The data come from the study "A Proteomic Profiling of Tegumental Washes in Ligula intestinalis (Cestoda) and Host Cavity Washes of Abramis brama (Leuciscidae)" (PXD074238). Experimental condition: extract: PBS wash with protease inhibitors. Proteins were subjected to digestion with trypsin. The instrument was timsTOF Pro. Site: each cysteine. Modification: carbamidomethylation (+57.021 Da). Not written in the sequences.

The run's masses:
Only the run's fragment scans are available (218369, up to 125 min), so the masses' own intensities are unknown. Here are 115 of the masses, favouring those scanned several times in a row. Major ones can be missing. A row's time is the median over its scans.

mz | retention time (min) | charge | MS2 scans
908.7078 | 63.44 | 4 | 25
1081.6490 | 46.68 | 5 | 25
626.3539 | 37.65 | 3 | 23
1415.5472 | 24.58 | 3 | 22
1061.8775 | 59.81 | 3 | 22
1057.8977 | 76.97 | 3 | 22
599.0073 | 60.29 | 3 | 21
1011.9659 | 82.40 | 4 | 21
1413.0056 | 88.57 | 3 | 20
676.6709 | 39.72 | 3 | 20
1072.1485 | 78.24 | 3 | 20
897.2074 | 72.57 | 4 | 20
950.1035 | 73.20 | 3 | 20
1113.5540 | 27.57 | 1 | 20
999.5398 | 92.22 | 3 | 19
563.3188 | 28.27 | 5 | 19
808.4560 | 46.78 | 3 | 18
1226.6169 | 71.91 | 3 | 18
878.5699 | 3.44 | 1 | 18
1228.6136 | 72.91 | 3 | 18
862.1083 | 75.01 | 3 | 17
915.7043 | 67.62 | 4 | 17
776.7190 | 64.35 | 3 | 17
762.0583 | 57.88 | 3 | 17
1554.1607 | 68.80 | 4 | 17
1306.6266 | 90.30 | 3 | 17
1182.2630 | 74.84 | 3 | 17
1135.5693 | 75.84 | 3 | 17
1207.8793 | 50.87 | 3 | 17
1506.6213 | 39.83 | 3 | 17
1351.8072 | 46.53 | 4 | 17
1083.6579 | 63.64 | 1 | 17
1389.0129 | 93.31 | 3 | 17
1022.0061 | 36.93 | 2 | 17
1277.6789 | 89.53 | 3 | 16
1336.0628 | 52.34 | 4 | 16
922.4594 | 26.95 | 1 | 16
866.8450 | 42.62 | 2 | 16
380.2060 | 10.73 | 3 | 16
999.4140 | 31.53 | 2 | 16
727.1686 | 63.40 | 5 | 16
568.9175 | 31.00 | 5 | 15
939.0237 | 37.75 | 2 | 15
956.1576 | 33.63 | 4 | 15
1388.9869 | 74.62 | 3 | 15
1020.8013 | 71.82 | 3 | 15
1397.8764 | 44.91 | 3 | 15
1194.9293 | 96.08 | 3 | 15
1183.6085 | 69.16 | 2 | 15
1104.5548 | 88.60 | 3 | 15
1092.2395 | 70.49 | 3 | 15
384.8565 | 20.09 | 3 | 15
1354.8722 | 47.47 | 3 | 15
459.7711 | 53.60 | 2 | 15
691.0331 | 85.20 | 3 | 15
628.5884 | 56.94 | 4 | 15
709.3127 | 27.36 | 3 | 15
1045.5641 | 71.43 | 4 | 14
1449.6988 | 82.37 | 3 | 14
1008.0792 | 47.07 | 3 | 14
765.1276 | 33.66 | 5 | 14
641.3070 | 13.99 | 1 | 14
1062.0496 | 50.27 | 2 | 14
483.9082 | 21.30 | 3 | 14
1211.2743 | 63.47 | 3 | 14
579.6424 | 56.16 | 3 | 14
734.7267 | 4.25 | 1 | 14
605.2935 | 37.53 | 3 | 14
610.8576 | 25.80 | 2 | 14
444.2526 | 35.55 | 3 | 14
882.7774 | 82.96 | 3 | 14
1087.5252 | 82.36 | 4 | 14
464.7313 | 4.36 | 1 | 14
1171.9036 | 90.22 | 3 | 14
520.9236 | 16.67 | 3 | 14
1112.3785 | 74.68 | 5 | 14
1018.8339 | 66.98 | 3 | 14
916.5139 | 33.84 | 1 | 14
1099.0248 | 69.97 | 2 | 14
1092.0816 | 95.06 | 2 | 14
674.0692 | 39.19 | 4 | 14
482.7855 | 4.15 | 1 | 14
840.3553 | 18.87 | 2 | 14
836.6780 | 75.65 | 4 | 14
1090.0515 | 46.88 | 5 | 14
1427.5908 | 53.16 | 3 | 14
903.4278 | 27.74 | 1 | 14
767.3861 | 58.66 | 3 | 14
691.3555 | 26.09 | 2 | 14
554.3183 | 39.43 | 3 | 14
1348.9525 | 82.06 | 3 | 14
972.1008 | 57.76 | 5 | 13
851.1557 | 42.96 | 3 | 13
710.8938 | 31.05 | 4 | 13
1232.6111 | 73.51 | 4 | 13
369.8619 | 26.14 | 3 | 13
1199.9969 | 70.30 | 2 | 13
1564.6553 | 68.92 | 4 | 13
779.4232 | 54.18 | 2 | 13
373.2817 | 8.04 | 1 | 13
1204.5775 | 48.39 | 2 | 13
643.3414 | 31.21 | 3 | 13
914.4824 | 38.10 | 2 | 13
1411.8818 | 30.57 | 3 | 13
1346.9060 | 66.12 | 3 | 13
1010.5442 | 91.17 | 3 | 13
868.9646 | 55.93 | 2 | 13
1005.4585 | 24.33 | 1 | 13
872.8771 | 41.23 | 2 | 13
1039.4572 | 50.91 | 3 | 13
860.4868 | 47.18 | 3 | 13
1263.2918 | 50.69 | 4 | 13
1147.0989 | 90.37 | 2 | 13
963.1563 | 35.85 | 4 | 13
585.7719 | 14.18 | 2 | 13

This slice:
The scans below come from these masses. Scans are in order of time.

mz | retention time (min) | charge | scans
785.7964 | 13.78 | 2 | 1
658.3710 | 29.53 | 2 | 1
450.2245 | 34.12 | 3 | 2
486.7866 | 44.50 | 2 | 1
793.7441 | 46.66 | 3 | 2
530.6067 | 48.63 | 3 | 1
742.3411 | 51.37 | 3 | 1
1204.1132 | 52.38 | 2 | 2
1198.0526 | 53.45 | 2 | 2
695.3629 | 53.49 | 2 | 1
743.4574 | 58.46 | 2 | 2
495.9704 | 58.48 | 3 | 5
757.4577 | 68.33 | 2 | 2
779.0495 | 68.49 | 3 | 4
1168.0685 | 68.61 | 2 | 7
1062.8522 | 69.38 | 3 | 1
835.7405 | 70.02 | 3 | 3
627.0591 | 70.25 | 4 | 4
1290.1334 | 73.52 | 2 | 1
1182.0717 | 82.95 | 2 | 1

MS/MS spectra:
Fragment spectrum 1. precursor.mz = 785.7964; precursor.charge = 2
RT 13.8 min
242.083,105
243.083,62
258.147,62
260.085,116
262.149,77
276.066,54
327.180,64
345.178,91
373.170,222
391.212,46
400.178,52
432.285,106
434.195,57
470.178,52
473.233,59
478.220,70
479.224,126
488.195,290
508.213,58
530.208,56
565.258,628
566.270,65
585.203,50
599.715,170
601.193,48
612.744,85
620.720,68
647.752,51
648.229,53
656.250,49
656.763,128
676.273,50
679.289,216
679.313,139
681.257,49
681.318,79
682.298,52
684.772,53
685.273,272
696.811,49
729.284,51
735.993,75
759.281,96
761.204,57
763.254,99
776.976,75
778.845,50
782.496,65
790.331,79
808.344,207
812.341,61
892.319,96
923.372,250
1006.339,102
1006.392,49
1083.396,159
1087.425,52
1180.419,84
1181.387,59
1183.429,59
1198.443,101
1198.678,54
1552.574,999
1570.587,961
Peak identities: int SGL (258.15); b3 (260.09); y2 (262.15); a4 (345.18); b4 (373.17); y4 (478.22); b5 (488.20); y5 (565.26); y10²⁺ (599.72); y11-NH3²⁺ (647.75); b6 (648.23); y11²⁺ (656.25); y6 (679.29); y12²⁺ (684.77); b7 (763.25); y7-H2O (790.33); y7 (808.34); y8 (923.37); b9 (1006.34); y9 (1083.40); b11 (1180.42); y10-NH3 (1181.39); y10 (1198.44); precursor (1570.59)
ID: DSGLDCDENSSESR - high

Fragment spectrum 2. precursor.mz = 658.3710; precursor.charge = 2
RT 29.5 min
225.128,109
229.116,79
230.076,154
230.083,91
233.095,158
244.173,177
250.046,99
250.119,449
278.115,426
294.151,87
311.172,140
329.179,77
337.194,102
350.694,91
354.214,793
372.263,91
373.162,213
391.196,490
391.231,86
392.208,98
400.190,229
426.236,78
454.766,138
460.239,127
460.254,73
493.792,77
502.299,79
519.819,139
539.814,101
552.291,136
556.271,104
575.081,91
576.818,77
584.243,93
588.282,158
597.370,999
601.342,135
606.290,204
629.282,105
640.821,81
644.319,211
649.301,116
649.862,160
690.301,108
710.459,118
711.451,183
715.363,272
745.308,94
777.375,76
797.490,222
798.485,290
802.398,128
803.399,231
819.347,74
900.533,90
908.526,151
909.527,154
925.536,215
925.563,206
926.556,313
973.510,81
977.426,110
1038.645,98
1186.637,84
Peak identities: a2 (250.12); b2 (278.12); int PQK (354.21); y3 (372.26); b3 (391.20); int QSLP (426.24); y8-NH3²⁺ (454.77); y9²⁺ (519.82); b5-H2O (588.28); y5 (597.37); y10²⁺ (601.34); b5 (606.29); precursor-NH3²⁺ (649.86); y6 (710.46); y7 (797.49); y8-NH3 (908.53); y8-NH3 13C (909.53); y8 (925.54); y9 (1038.65)
ID: NYLQSLPQKPK - high

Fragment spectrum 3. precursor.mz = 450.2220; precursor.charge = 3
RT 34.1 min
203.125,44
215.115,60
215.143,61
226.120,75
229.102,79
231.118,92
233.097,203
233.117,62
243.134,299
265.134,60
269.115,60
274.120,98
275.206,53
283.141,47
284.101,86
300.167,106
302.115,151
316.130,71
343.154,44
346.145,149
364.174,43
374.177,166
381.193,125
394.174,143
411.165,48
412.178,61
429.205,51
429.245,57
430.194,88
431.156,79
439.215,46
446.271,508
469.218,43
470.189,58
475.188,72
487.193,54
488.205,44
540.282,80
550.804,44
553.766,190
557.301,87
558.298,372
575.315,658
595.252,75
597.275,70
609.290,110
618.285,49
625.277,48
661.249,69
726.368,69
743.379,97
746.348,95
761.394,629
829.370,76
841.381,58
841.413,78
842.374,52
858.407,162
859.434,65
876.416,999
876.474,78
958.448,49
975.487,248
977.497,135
Peak identities: a2 (215.14); int MV (231.12); b2 (243.13); int DW-CO (274.12); y2 (275.21); int GNK (300.17); int DW (302.12); int WE (316.13); int MVD (346.15); b3 (374.18); y6²⁺ (381.19); int EGNK (429.21); y4-NH3 (429.25); y7-NH3²⁺ (430.19); int DWE (431.16); y4 (446.27); int EMVD (475.19); int WEGN (487.19); y9²⁺ (553.77); y5-H2O (557.30); y5-NH3 (558.30); y5 (575.32); y10-H2O²⁺ (609.29); y10²⁺ (618.29); y6-H2O (743.38); y6 (761.39); y7-H2O (858.41); y7 (876.42); y8-NH3 (958.45); y8 (975.49)
ID: IEMVDWEGNKK - high

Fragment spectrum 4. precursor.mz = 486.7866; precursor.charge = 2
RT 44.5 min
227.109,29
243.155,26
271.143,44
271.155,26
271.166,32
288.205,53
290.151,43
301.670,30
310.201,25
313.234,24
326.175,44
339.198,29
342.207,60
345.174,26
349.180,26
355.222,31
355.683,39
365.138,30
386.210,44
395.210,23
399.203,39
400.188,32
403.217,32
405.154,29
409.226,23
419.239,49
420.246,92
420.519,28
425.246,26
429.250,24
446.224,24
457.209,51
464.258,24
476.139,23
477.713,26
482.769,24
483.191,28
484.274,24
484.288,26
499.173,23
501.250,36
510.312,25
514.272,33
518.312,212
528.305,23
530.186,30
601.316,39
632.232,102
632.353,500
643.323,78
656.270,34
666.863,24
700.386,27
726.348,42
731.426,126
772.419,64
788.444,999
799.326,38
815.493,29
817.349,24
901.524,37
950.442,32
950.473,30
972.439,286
Peak identities: y2 (288.21); y7-NH3²⁺ (386.21); y3 (419.24); y4 (518.31); y5 (632.35); y6 (731.43); y7 (788.44); y8 (901.52)
ID: ALGVNVMLR - high

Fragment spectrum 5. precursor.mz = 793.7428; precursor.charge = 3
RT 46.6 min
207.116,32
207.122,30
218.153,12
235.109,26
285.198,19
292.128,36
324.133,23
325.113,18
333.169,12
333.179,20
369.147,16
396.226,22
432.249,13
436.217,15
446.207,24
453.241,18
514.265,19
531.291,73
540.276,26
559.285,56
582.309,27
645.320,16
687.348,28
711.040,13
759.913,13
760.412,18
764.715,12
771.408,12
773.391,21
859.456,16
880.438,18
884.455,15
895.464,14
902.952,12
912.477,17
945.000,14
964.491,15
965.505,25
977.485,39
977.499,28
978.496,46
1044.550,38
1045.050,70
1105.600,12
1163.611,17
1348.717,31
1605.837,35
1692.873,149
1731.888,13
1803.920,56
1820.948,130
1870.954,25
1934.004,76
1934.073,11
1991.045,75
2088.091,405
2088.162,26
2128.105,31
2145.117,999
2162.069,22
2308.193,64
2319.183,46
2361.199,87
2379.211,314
Peak identities: a2 (207.12); y2 (218.15); b2 (235.11); b3 (292.13); y3 (333.18); int PGLQ (396.23); y4 (432.25); b5 (446.21); a6 (531.29); b6 (559.29); b7 (687.35); y15²⁺ (759.91); y15²⁺ 13C (760.41); y8 (880.44); b20-H2O²⁺ (965.51); y9 (977.50); y21²⁺ (1044.55); y21²⁺ 13C (1045.05); y10 (1105.60); y13 (1348.72); y16 (1605.84); y17 (1692.87); y18-NH3 (1803.92); y18 (1820.95); y19 (1934.00); y20 (1991.05); y21 (2088.09); y22-NH3 (2128.11); y22 (2145.12); b22 (2162.07); y23 (2308.19); precursor (2379.21)
ID: AYGPGLQSSGLSVGKPAEFTVDAK - high

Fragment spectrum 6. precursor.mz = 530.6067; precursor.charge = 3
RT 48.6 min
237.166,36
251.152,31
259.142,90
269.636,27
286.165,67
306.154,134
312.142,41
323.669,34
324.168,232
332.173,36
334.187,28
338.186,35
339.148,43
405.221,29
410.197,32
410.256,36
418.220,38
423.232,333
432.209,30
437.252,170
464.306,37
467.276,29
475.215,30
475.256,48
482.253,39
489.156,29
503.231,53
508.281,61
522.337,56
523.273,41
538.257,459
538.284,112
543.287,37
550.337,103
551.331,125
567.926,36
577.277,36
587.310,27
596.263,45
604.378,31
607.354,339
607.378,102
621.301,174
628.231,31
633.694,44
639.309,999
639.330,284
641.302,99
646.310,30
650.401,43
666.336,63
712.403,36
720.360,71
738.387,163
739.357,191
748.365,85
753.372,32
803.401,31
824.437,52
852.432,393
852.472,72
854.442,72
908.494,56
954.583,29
Peak identities: int HL (251.15); y2-NH3 (259.14); y4²⁺ (269.64); b3-H2O (306.15); b3 (324.17); y3-H2O (405.22); y3 (423.23); b4 (437.25); a5 (522.34); y4 (538.26); b5 (550.34); y10²⁺ (577.28); b6 (607.35); y5-H2O (621.30); y5 (639.31); y6-H2O (720.36); b7 (738.39); a8 (824.44); b8 (852.43)
ID: VSHLLGMNVTDFTR - high

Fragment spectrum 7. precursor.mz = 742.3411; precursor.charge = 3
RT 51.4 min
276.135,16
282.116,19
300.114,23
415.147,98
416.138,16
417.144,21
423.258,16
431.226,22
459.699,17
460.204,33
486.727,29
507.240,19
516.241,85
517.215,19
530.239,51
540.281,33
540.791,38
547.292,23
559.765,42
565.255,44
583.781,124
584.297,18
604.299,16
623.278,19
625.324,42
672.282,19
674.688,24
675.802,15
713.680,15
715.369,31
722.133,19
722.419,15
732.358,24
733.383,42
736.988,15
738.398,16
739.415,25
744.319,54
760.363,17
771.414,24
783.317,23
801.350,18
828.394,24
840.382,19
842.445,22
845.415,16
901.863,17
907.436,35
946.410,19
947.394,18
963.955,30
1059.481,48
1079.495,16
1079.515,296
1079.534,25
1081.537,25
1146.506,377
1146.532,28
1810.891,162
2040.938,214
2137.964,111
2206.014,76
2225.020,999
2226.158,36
Peak identities: nothing assigned
ID: unidentified

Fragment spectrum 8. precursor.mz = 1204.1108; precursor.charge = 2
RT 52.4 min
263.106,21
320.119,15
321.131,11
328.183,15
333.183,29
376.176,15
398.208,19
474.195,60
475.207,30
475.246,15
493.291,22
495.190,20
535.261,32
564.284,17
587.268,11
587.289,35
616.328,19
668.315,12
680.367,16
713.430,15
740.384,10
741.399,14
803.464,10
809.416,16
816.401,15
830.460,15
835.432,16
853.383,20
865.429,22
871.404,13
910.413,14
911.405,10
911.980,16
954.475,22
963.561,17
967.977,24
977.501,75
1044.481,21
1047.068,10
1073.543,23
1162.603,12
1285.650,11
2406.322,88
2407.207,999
Peak identities: b2 (263.11); b3 (320.12); y3 (333.18); b5 (474.20); b6 (587.29); y6 (680.37); y7 (809.42); b9-H2O (871.40); y9 (977.50); y11 (1162.60)
ID: (+27.99)-AYGPGLQSSGLSVGKPAEFTVDAK - low

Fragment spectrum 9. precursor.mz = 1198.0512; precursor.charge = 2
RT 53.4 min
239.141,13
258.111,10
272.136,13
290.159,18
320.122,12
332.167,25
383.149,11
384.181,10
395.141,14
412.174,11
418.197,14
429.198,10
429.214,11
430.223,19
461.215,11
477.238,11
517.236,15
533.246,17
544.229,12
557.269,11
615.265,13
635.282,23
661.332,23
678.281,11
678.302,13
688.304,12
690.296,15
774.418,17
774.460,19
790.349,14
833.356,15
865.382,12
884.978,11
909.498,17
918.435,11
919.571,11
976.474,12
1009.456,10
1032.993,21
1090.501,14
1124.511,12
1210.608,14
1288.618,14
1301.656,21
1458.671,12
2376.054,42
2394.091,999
Peak identities: y2-NH3 (272.14); y3 (418.20); b5 (429.21); b7 (688.30); y6 (774.42); y8 (976.47); y17²⁺ (1032.99); y19-H2O²⁺ (1124.51); y12 (1458.67)
ID: AGSNVMQTFTFYASDDKLENR selected as M+1 - medium or AGSNVMQ(+0.98)TFTFYASDDKLENR - very low or AGSN(+0.98)VMQTFTFYASDDKLENR - very low
The extra dalton could be deamidation or an isotope peak.

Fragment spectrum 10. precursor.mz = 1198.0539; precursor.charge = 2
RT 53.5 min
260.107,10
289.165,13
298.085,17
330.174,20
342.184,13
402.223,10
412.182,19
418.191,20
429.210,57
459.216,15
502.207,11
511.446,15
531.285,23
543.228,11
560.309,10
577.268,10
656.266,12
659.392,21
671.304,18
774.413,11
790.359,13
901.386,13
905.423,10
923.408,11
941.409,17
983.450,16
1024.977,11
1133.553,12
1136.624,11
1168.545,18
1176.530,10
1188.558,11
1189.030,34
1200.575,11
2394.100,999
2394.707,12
Peak identities: y2 (289.17); b5-NH3 (412.18); b5 (429.21); y4 (531.29); b6-NH3 (543.23); y5 (659.39); y6 (774.41); b17-H2O²⁺ (923.41); y16²⁺ (983.45); precursor-H2O²⁺ (1188.56); precursor-NH3²⁺ (1189.03); precursor (2394.10)
ID: AGSNVMQTFTFYASDDKLENR selected as M+1 - fairly high

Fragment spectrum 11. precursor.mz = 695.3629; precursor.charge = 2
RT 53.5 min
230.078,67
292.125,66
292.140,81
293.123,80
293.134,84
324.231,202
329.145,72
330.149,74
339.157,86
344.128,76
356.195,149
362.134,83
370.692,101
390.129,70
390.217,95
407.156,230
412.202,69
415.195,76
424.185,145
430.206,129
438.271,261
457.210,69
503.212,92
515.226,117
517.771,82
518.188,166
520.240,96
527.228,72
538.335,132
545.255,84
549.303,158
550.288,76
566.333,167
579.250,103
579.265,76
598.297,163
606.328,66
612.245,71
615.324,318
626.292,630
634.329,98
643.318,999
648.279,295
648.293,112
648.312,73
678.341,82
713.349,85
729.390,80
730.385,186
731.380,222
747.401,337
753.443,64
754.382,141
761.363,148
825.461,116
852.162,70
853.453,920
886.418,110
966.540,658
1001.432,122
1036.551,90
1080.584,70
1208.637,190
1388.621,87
Peak identities: int DN (230.08); int DNV (329.15); int LNQ (356.20); b6²⁺ (370.69); y3-NH3 (407.16); b3-H2O (412.20); y3 (424.19); b3 (430.21); int PILN (438.27); int WDNV (515.23); y4-NH3 (520.24); b4-NH3 (527.23); a5 (615.32); b5-NH3 (626.29); b5 (643.32); y6-NH3 (730.39); y6 (747.40); a7 (825.46); b7 (853.45); b8 (966.54); b9 (1080.58); b10 (1208.64)
ID: KWDNVPILNQY - high

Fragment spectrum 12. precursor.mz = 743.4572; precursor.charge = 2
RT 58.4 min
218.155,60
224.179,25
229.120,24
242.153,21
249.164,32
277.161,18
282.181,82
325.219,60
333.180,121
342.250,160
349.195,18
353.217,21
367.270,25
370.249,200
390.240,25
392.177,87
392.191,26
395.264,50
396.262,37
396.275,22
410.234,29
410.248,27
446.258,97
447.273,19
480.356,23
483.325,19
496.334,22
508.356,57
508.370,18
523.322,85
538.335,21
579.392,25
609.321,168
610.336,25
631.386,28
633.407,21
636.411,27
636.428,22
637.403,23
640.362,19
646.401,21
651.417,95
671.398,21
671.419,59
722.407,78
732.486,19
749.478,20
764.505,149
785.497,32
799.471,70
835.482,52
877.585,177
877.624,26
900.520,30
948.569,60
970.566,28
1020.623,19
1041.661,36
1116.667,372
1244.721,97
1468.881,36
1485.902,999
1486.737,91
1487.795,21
Peak identities: b2-H2O (224.18); int ID (229.12); b3-NH3 (282.18); y3 (333.18); a4 (342.25); b4-NH3 (353.22); b4 (370.25); int LLY (390.24); int PALL (395.26); y4 (446.26); b6 (538.34); y5 (609.32); b7-H2O (633.41); b7 (651.42); y6 (722.41); b8 (764.51); y7 (835.48); b9 (877.59); y8 (948.57); y10 (1116.67); y12 (1244.72); precursor (1485.90)
ID: KIGAPALLLYIDAK - high

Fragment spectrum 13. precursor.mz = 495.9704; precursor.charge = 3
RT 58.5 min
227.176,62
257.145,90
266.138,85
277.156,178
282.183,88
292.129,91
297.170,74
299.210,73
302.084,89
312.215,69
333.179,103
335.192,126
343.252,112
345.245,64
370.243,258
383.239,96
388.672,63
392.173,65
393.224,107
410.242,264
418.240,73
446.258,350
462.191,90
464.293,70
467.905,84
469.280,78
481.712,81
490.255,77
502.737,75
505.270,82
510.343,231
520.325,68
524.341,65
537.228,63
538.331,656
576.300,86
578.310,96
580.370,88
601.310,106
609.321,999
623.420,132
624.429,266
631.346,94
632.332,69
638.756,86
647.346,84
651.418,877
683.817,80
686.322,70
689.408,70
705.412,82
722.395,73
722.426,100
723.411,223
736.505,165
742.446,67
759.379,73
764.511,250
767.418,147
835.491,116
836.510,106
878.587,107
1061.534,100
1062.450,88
Same neutral mass as scan 12, at another charge and at about the same time. Shared peaks include scan 12's b6, b7, b8, y3, y4, y5, y6 and y7.
Peak identities: int LL (227.18); int LY (277.16); b3-NH3 (282.18); b3 (299.21); y3 (333.18); b4 (370.24); y4 (446.26); b6-H2O (520.33); b6 (538.33); y5 (609.32); a7 (623.42); b7 (651.42); y6 (722.40); a8 (736.51); b8 (764.51); y7 (835.49)
ID: KIGAPALLLYIDAK - high

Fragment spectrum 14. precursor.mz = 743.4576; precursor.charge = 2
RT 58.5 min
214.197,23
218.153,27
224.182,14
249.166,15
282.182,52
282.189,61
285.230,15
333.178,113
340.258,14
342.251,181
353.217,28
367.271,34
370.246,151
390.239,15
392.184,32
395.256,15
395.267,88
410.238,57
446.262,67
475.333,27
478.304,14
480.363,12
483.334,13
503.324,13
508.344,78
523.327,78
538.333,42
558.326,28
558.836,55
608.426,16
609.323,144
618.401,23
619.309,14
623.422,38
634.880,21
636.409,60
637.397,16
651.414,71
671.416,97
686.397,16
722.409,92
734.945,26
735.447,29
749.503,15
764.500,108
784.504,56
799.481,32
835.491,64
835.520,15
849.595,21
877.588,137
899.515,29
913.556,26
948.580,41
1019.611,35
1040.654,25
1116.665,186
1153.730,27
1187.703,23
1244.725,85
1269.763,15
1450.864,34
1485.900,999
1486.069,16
Same precursor as scan 12 and at about the same time. Shared peaks include that scan's y3, y4, y5, y6, y7, y8, y10 and y12.
Peak identities: y2 (218.15); b3-NH3 (282.18); y3 (333.18); int LLL (340.26); a4 (342.25); b4-NH3 (353.22); b4 (370.25); int LLY (390.24); int YID (392.18); int PALL (395.27); y4 (446.26); int LLLY (503.32); b6 (538.33); y10²⁺ (558.84); y5 (609.32); a7 (623.42); b12²⁺ (634.88); b7 (651.41); int PALLLY (671.42); y6 (722.41); precursor-NH3²⁺ (734.95); precursor-NH3²⁺ 13C (735.45); b8 (764.50); y7 (835.49); a9 (849.60); b9 (877.59); y8 (948.58); y9 (1019.61); b10 (1040.65); y10 (1116.67); b11 (1153.73); y11 (1187.70); y12 (1244.73); precursor (1485.90)
ID: KIGAPALLLYIDAK - high

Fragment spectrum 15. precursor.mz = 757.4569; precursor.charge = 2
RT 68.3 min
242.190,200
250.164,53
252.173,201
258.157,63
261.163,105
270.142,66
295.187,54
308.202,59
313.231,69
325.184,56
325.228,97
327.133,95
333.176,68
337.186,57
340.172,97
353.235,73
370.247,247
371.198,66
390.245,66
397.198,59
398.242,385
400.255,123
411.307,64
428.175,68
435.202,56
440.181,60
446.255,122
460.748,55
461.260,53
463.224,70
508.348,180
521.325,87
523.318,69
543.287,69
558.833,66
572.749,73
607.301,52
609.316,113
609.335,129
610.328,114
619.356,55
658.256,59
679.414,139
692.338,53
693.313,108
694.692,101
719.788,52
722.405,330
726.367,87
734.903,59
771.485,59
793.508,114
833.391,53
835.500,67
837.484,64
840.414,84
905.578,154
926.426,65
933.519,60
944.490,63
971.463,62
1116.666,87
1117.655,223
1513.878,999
Peak identities: a2 (242.19); b2-H2O (252.17); y3 (333.18); a4 (370.25); b4 (398.24); y4 (446.26); int PALLL (508.35); y10²⁺ (558.83); y5 (609.32); b7 (679.41); y6 (722.41); y7 (835.50); b9 (905.58); y10 (1116.67)
ID: K(+27.99)IGAPALLLYIDAK - very low or (+27.99)-KIGAPALLLYIDAK - very low
The fragments leave the site open.

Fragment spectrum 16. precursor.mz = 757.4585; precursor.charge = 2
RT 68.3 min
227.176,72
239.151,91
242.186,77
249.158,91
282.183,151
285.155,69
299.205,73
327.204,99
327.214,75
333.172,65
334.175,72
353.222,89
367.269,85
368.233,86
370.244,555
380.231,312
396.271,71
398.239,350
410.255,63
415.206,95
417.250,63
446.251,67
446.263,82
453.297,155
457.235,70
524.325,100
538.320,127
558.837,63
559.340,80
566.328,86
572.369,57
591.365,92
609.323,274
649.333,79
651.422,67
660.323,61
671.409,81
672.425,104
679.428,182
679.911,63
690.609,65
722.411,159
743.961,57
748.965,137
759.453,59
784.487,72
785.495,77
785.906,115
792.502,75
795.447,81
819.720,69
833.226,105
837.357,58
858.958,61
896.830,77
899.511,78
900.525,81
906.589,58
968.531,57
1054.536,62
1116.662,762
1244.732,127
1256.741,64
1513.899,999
Relative to scan 14, this peptide measures about 28.00 Da heavier. Shared peaks include that scan's y3, y4, y5, y6, y10, y10²⁺ and y12. Shifted by that mass: scan 14's b4 to 398.24, b6 to 566.33, b8 to 792.50.
Peak identities: a2 (242.19); int PAL (282.18); a3 (299.21); b3 (327.20); y3 (333.17); a4 (370.24); b4-H2O (380.23); b4 (398.24); y4 (446.26); b9²⁺ (453.30); y10²⁺ (558.84); y10²⁺ 13C (559.34); b6 (566.33); b11²⁺ (591.37); y5 (609.32); int PALLLY (671.41); y6 (722.41); b8 (792.50); y10 (1116.66); y12 (1244.73); precursor (1513.90)
ID: K(+27.99)IGAPALLLYIDAK - low or (+27.99)-KIGAPALLLYIDAK - very low
The fragments leave the site open.

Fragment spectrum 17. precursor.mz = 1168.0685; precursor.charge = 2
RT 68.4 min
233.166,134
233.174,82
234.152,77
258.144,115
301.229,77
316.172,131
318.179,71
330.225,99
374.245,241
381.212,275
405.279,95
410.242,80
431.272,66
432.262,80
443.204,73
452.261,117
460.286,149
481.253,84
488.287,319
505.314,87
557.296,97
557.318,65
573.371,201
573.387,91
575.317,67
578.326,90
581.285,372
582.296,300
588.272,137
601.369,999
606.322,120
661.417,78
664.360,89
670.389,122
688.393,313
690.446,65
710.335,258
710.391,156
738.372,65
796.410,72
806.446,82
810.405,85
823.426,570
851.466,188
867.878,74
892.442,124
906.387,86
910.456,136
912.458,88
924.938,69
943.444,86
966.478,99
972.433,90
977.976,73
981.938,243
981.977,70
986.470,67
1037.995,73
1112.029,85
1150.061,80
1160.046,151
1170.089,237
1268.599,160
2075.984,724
Peak identities: a2 (233.17); int GLS (258.14); int FIG (318.18); b3 (374.25); y3 (381.21); b4 (431.27); b5 (488.29); a6 (573.37); y5 (581.29); b6 (601.37); b7-H2O (670.39); b7 (688.39); y6 (710.34); y7 (823.43); b8 (851.47); y15²⁺ (867.88); y8-H2O (892.44); y8 (910.46); b9 (966.48); y18-H2O²⁺ (972.43); y19²⁺ (1038.00); y11 (1268.60)
ID: LFIGGLSYDTTEQSLEEAFSK - high

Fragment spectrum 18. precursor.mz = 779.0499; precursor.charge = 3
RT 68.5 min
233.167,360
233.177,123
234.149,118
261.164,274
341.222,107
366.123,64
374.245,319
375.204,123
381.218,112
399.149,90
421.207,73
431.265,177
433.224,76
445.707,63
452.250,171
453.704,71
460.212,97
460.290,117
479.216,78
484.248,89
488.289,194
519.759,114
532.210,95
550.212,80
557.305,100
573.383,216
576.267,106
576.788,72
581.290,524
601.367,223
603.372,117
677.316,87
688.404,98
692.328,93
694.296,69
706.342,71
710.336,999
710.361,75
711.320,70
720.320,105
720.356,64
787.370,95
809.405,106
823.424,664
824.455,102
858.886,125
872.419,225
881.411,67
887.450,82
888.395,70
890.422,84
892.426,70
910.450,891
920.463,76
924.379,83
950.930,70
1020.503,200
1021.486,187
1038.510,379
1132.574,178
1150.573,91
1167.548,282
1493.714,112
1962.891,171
Same neutral mass as scan 17, at another charge and at about the same time. Recurring here: scan 17's b5, b6, b7, y3, y5, y6, y7 and y8.
Peak identities: a2 (233.17); y2 (234.15); b2 (261.16); b3 (374.25); int FIGG (375.20); y3 (381.22); int GLSY (421.21); b4 (431.27); y4 (452.25); a5 (460.29); int LSYD (479.22); b5 (488.29); y9²⁺ (519.76); y5 (581.29); b6 (601.37); b7 (688.40); y6-H2O (692.33); y6 (710.34); y7 (823.42); y15-H2O²⁺ (858.89); y8-H2O (892.43); y8 (910.45); y9-H2O (1020.50); y9-NH3 (1021.49); y9 (1038.51); b11-H2O (1150.57); y10 (1167.55)
ID: LFIGGLSYDTTEQSLEEAFSK - high

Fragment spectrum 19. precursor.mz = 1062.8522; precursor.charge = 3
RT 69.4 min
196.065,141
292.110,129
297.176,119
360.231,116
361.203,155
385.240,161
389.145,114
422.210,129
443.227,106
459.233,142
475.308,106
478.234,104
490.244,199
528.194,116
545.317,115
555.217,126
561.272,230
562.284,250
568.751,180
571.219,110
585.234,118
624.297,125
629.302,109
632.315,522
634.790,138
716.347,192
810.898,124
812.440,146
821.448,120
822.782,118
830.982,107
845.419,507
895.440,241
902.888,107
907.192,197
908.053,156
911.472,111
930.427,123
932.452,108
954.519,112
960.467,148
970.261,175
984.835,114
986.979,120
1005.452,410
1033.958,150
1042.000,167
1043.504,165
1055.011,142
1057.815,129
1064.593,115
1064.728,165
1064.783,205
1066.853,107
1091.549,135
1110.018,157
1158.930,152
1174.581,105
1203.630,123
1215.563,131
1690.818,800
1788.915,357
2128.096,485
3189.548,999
Peak identities: y2 (361.20); y3 (490.24); y4 (561.27); y5 (632.32); y7 (845.42); b18²⁺ (960.47); y8 (1005.45); b19²⁺ (1042.00); b20²⁺ (1091.55); b17 (1788.92)
ID: VVNAPIFHVNADDPEAVMYVCNVAAEWR - fairly high

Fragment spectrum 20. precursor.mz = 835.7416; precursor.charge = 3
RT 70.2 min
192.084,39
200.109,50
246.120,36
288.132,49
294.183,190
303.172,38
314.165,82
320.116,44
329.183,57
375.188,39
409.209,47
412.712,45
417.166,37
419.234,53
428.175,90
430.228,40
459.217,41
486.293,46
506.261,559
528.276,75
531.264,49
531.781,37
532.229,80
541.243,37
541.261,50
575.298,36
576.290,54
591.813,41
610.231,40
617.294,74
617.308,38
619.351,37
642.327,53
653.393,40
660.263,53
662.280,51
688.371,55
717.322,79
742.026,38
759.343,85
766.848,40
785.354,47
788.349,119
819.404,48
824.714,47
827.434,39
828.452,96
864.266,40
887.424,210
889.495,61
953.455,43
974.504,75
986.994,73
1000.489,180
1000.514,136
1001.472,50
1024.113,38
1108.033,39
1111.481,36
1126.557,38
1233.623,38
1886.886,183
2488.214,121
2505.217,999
Peak identities: y2 (294.18); y3 (409.21); y4 (506.26); y5 (619.35); b7 (717.32); b8 (788.35); y7 (827.43); b9 (887.42); y8 (974.50); b19²⁺ (1000.49); b10 (1000.51); b18 (1886.89); precursor (2505.22)
ID: KPGDGFDAVICLGNSFAHLPDFK - fairly high

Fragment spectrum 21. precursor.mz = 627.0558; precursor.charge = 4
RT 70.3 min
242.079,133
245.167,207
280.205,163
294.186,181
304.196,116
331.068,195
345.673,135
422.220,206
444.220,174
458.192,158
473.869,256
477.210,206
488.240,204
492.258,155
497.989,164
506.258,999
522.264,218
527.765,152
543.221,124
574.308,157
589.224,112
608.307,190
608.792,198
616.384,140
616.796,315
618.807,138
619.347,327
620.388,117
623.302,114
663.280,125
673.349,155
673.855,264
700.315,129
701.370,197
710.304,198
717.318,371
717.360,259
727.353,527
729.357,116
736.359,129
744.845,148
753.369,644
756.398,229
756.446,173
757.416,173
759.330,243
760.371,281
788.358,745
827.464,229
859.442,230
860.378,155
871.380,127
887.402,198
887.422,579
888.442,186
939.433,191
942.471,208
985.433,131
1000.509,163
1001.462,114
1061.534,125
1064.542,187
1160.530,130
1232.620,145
Same neutral mass as scan 20, at another charge and at about the same time. Shared peaks include scan 20's b7, b8, b9, b10, y2, y4 and y5.
Peak identities: y2 (294.19); b9²⁺ (444.22); y4 (506.26); y9-H2O²⁺ (522.26); int PGDGFD (589.22); y11²⁺ (616.80); y5 (619.35); y12²⁺ (673.35); b7 (717.32); y13-NH3²⁺ (744.85); y13²⁺ (753.37); y6 (756.40); b8 (788.36); y15²⁺ (859.44); b9 (887.42); b10 (1000.51); y9 (1061.53); b11 (1160.53); y11 (1232.62)
ID: KPGDGFDAVICLGNSFAHLPDFK - high

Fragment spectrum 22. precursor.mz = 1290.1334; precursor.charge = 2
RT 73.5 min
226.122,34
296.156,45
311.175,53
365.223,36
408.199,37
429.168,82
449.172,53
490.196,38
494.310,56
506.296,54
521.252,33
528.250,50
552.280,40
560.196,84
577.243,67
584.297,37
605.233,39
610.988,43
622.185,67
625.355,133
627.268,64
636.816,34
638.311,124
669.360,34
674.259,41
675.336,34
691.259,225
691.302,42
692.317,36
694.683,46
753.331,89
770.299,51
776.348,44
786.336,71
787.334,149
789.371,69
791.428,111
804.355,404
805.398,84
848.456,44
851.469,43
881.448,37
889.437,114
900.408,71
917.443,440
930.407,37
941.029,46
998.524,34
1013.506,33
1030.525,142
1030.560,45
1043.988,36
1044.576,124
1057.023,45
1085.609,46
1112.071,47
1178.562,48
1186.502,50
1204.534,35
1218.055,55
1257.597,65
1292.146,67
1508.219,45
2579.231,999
Peak identities: b4 (429.17); b6 (691.26); b7-H2O (786.34); b7-NH3 (787.33); y7 (791.43); b7 (804.36); y8 (848.46); b8-NH3 (900.41); b8 (917.44); b9-NH3 (1013.51); b9 (1030.53); y10 (1044.58)
ID: NQDAFDIIITDSSDPVGPAESLFK - fairly high

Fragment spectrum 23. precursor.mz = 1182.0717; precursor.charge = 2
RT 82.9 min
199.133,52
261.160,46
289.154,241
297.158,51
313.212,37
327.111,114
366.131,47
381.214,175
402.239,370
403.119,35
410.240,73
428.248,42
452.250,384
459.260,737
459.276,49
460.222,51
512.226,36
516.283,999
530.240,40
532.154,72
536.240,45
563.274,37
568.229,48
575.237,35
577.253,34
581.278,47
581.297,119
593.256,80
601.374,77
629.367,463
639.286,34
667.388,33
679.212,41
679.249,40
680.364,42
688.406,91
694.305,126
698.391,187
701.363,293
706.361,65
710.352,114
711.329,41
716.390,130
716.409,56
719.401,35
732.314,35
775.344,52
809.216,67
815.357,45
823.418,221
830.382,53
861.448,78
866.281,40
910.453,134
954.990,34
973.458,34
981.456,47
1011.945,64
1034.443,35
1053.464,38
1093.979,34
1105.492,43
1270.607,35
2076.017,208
Against scan 18, the neutral mass is about 28.00 Da heavier. The peaks in common include scan 18's y3, y4, y5, y7 and y8. Moved by the same mass: scan 18's b3 to 402.24, b4 to 459.26, b5 to 516.28, b6 to 629.37, b7 to 716.39.
Peak identities: a2 (261.16); b2 (289.15); int SYD (366.13); y3 (381.21); b3 (402.24); y4 (452.25); b4 (459.26); b5 (516.28); y5 (581.30); a6 (601.37); b6 (629.37); a7 (688.41); b7-H2O (698.39); b7 (716.39); y7 (823.42); b8-H2O (861.45); y8 (910.45); y18²⁺ (981.46)
ID: (+27.99)-LFIGGLSYDTTEQSLEEAFSK - fairly high

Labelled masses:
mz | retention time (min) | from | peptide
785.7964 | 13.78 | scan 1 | DSGLDCDENSSESR
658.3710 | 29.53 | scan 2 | NYLQSLPQKPK
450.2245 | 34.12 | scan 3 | IEMVDWEGNKK
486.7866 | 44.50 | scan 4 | ALGVNVMLR
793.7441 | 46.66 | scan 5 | AYGPGLQSSGLSVGKPAEFTVDAK
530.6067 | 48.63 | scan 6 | VSHLLGMNVTDFTR
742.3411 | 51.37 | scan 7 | not assigned
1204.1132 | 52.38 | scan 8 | (+27.99)-AYGPGLQSSGLSVGKPAEFTVDAK (only a guess)
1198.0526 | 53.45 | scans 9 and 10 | AGSNVMQTFTFYASDDKLENR selected as M+1
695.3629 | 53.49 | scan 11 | KWDNVPILNQY
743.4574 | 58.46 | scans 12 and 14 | KIGAPALLLYIDAK
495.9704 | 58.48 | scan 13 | KIGAPALLLYIDAK
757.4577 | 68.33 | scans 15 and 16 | K(+27.99)IGAPALLLYIDAK (site uncertain)
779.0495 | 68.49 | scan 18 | LFIGGLSYDTTEQSLEEAFSK
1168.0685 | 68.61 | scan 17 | LFIGGLSYDTTEQSLEEAFSK
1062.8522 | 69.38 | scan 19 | VVNAPIFHVNADDPEAVMYVCNVAAEWR
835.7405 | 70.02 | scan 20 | KPGDGFDAVICLGNSFAHLPDFK
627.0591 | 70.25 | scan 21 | KPGDGFDAVICLGNSFAHLPDFK
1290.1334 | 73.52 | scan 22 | NQDAFDIIITDSSDPVGPAESLFK
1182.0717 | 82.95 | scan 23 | (+27.99)-LFIGGLSYDTTEQSLEEAFSK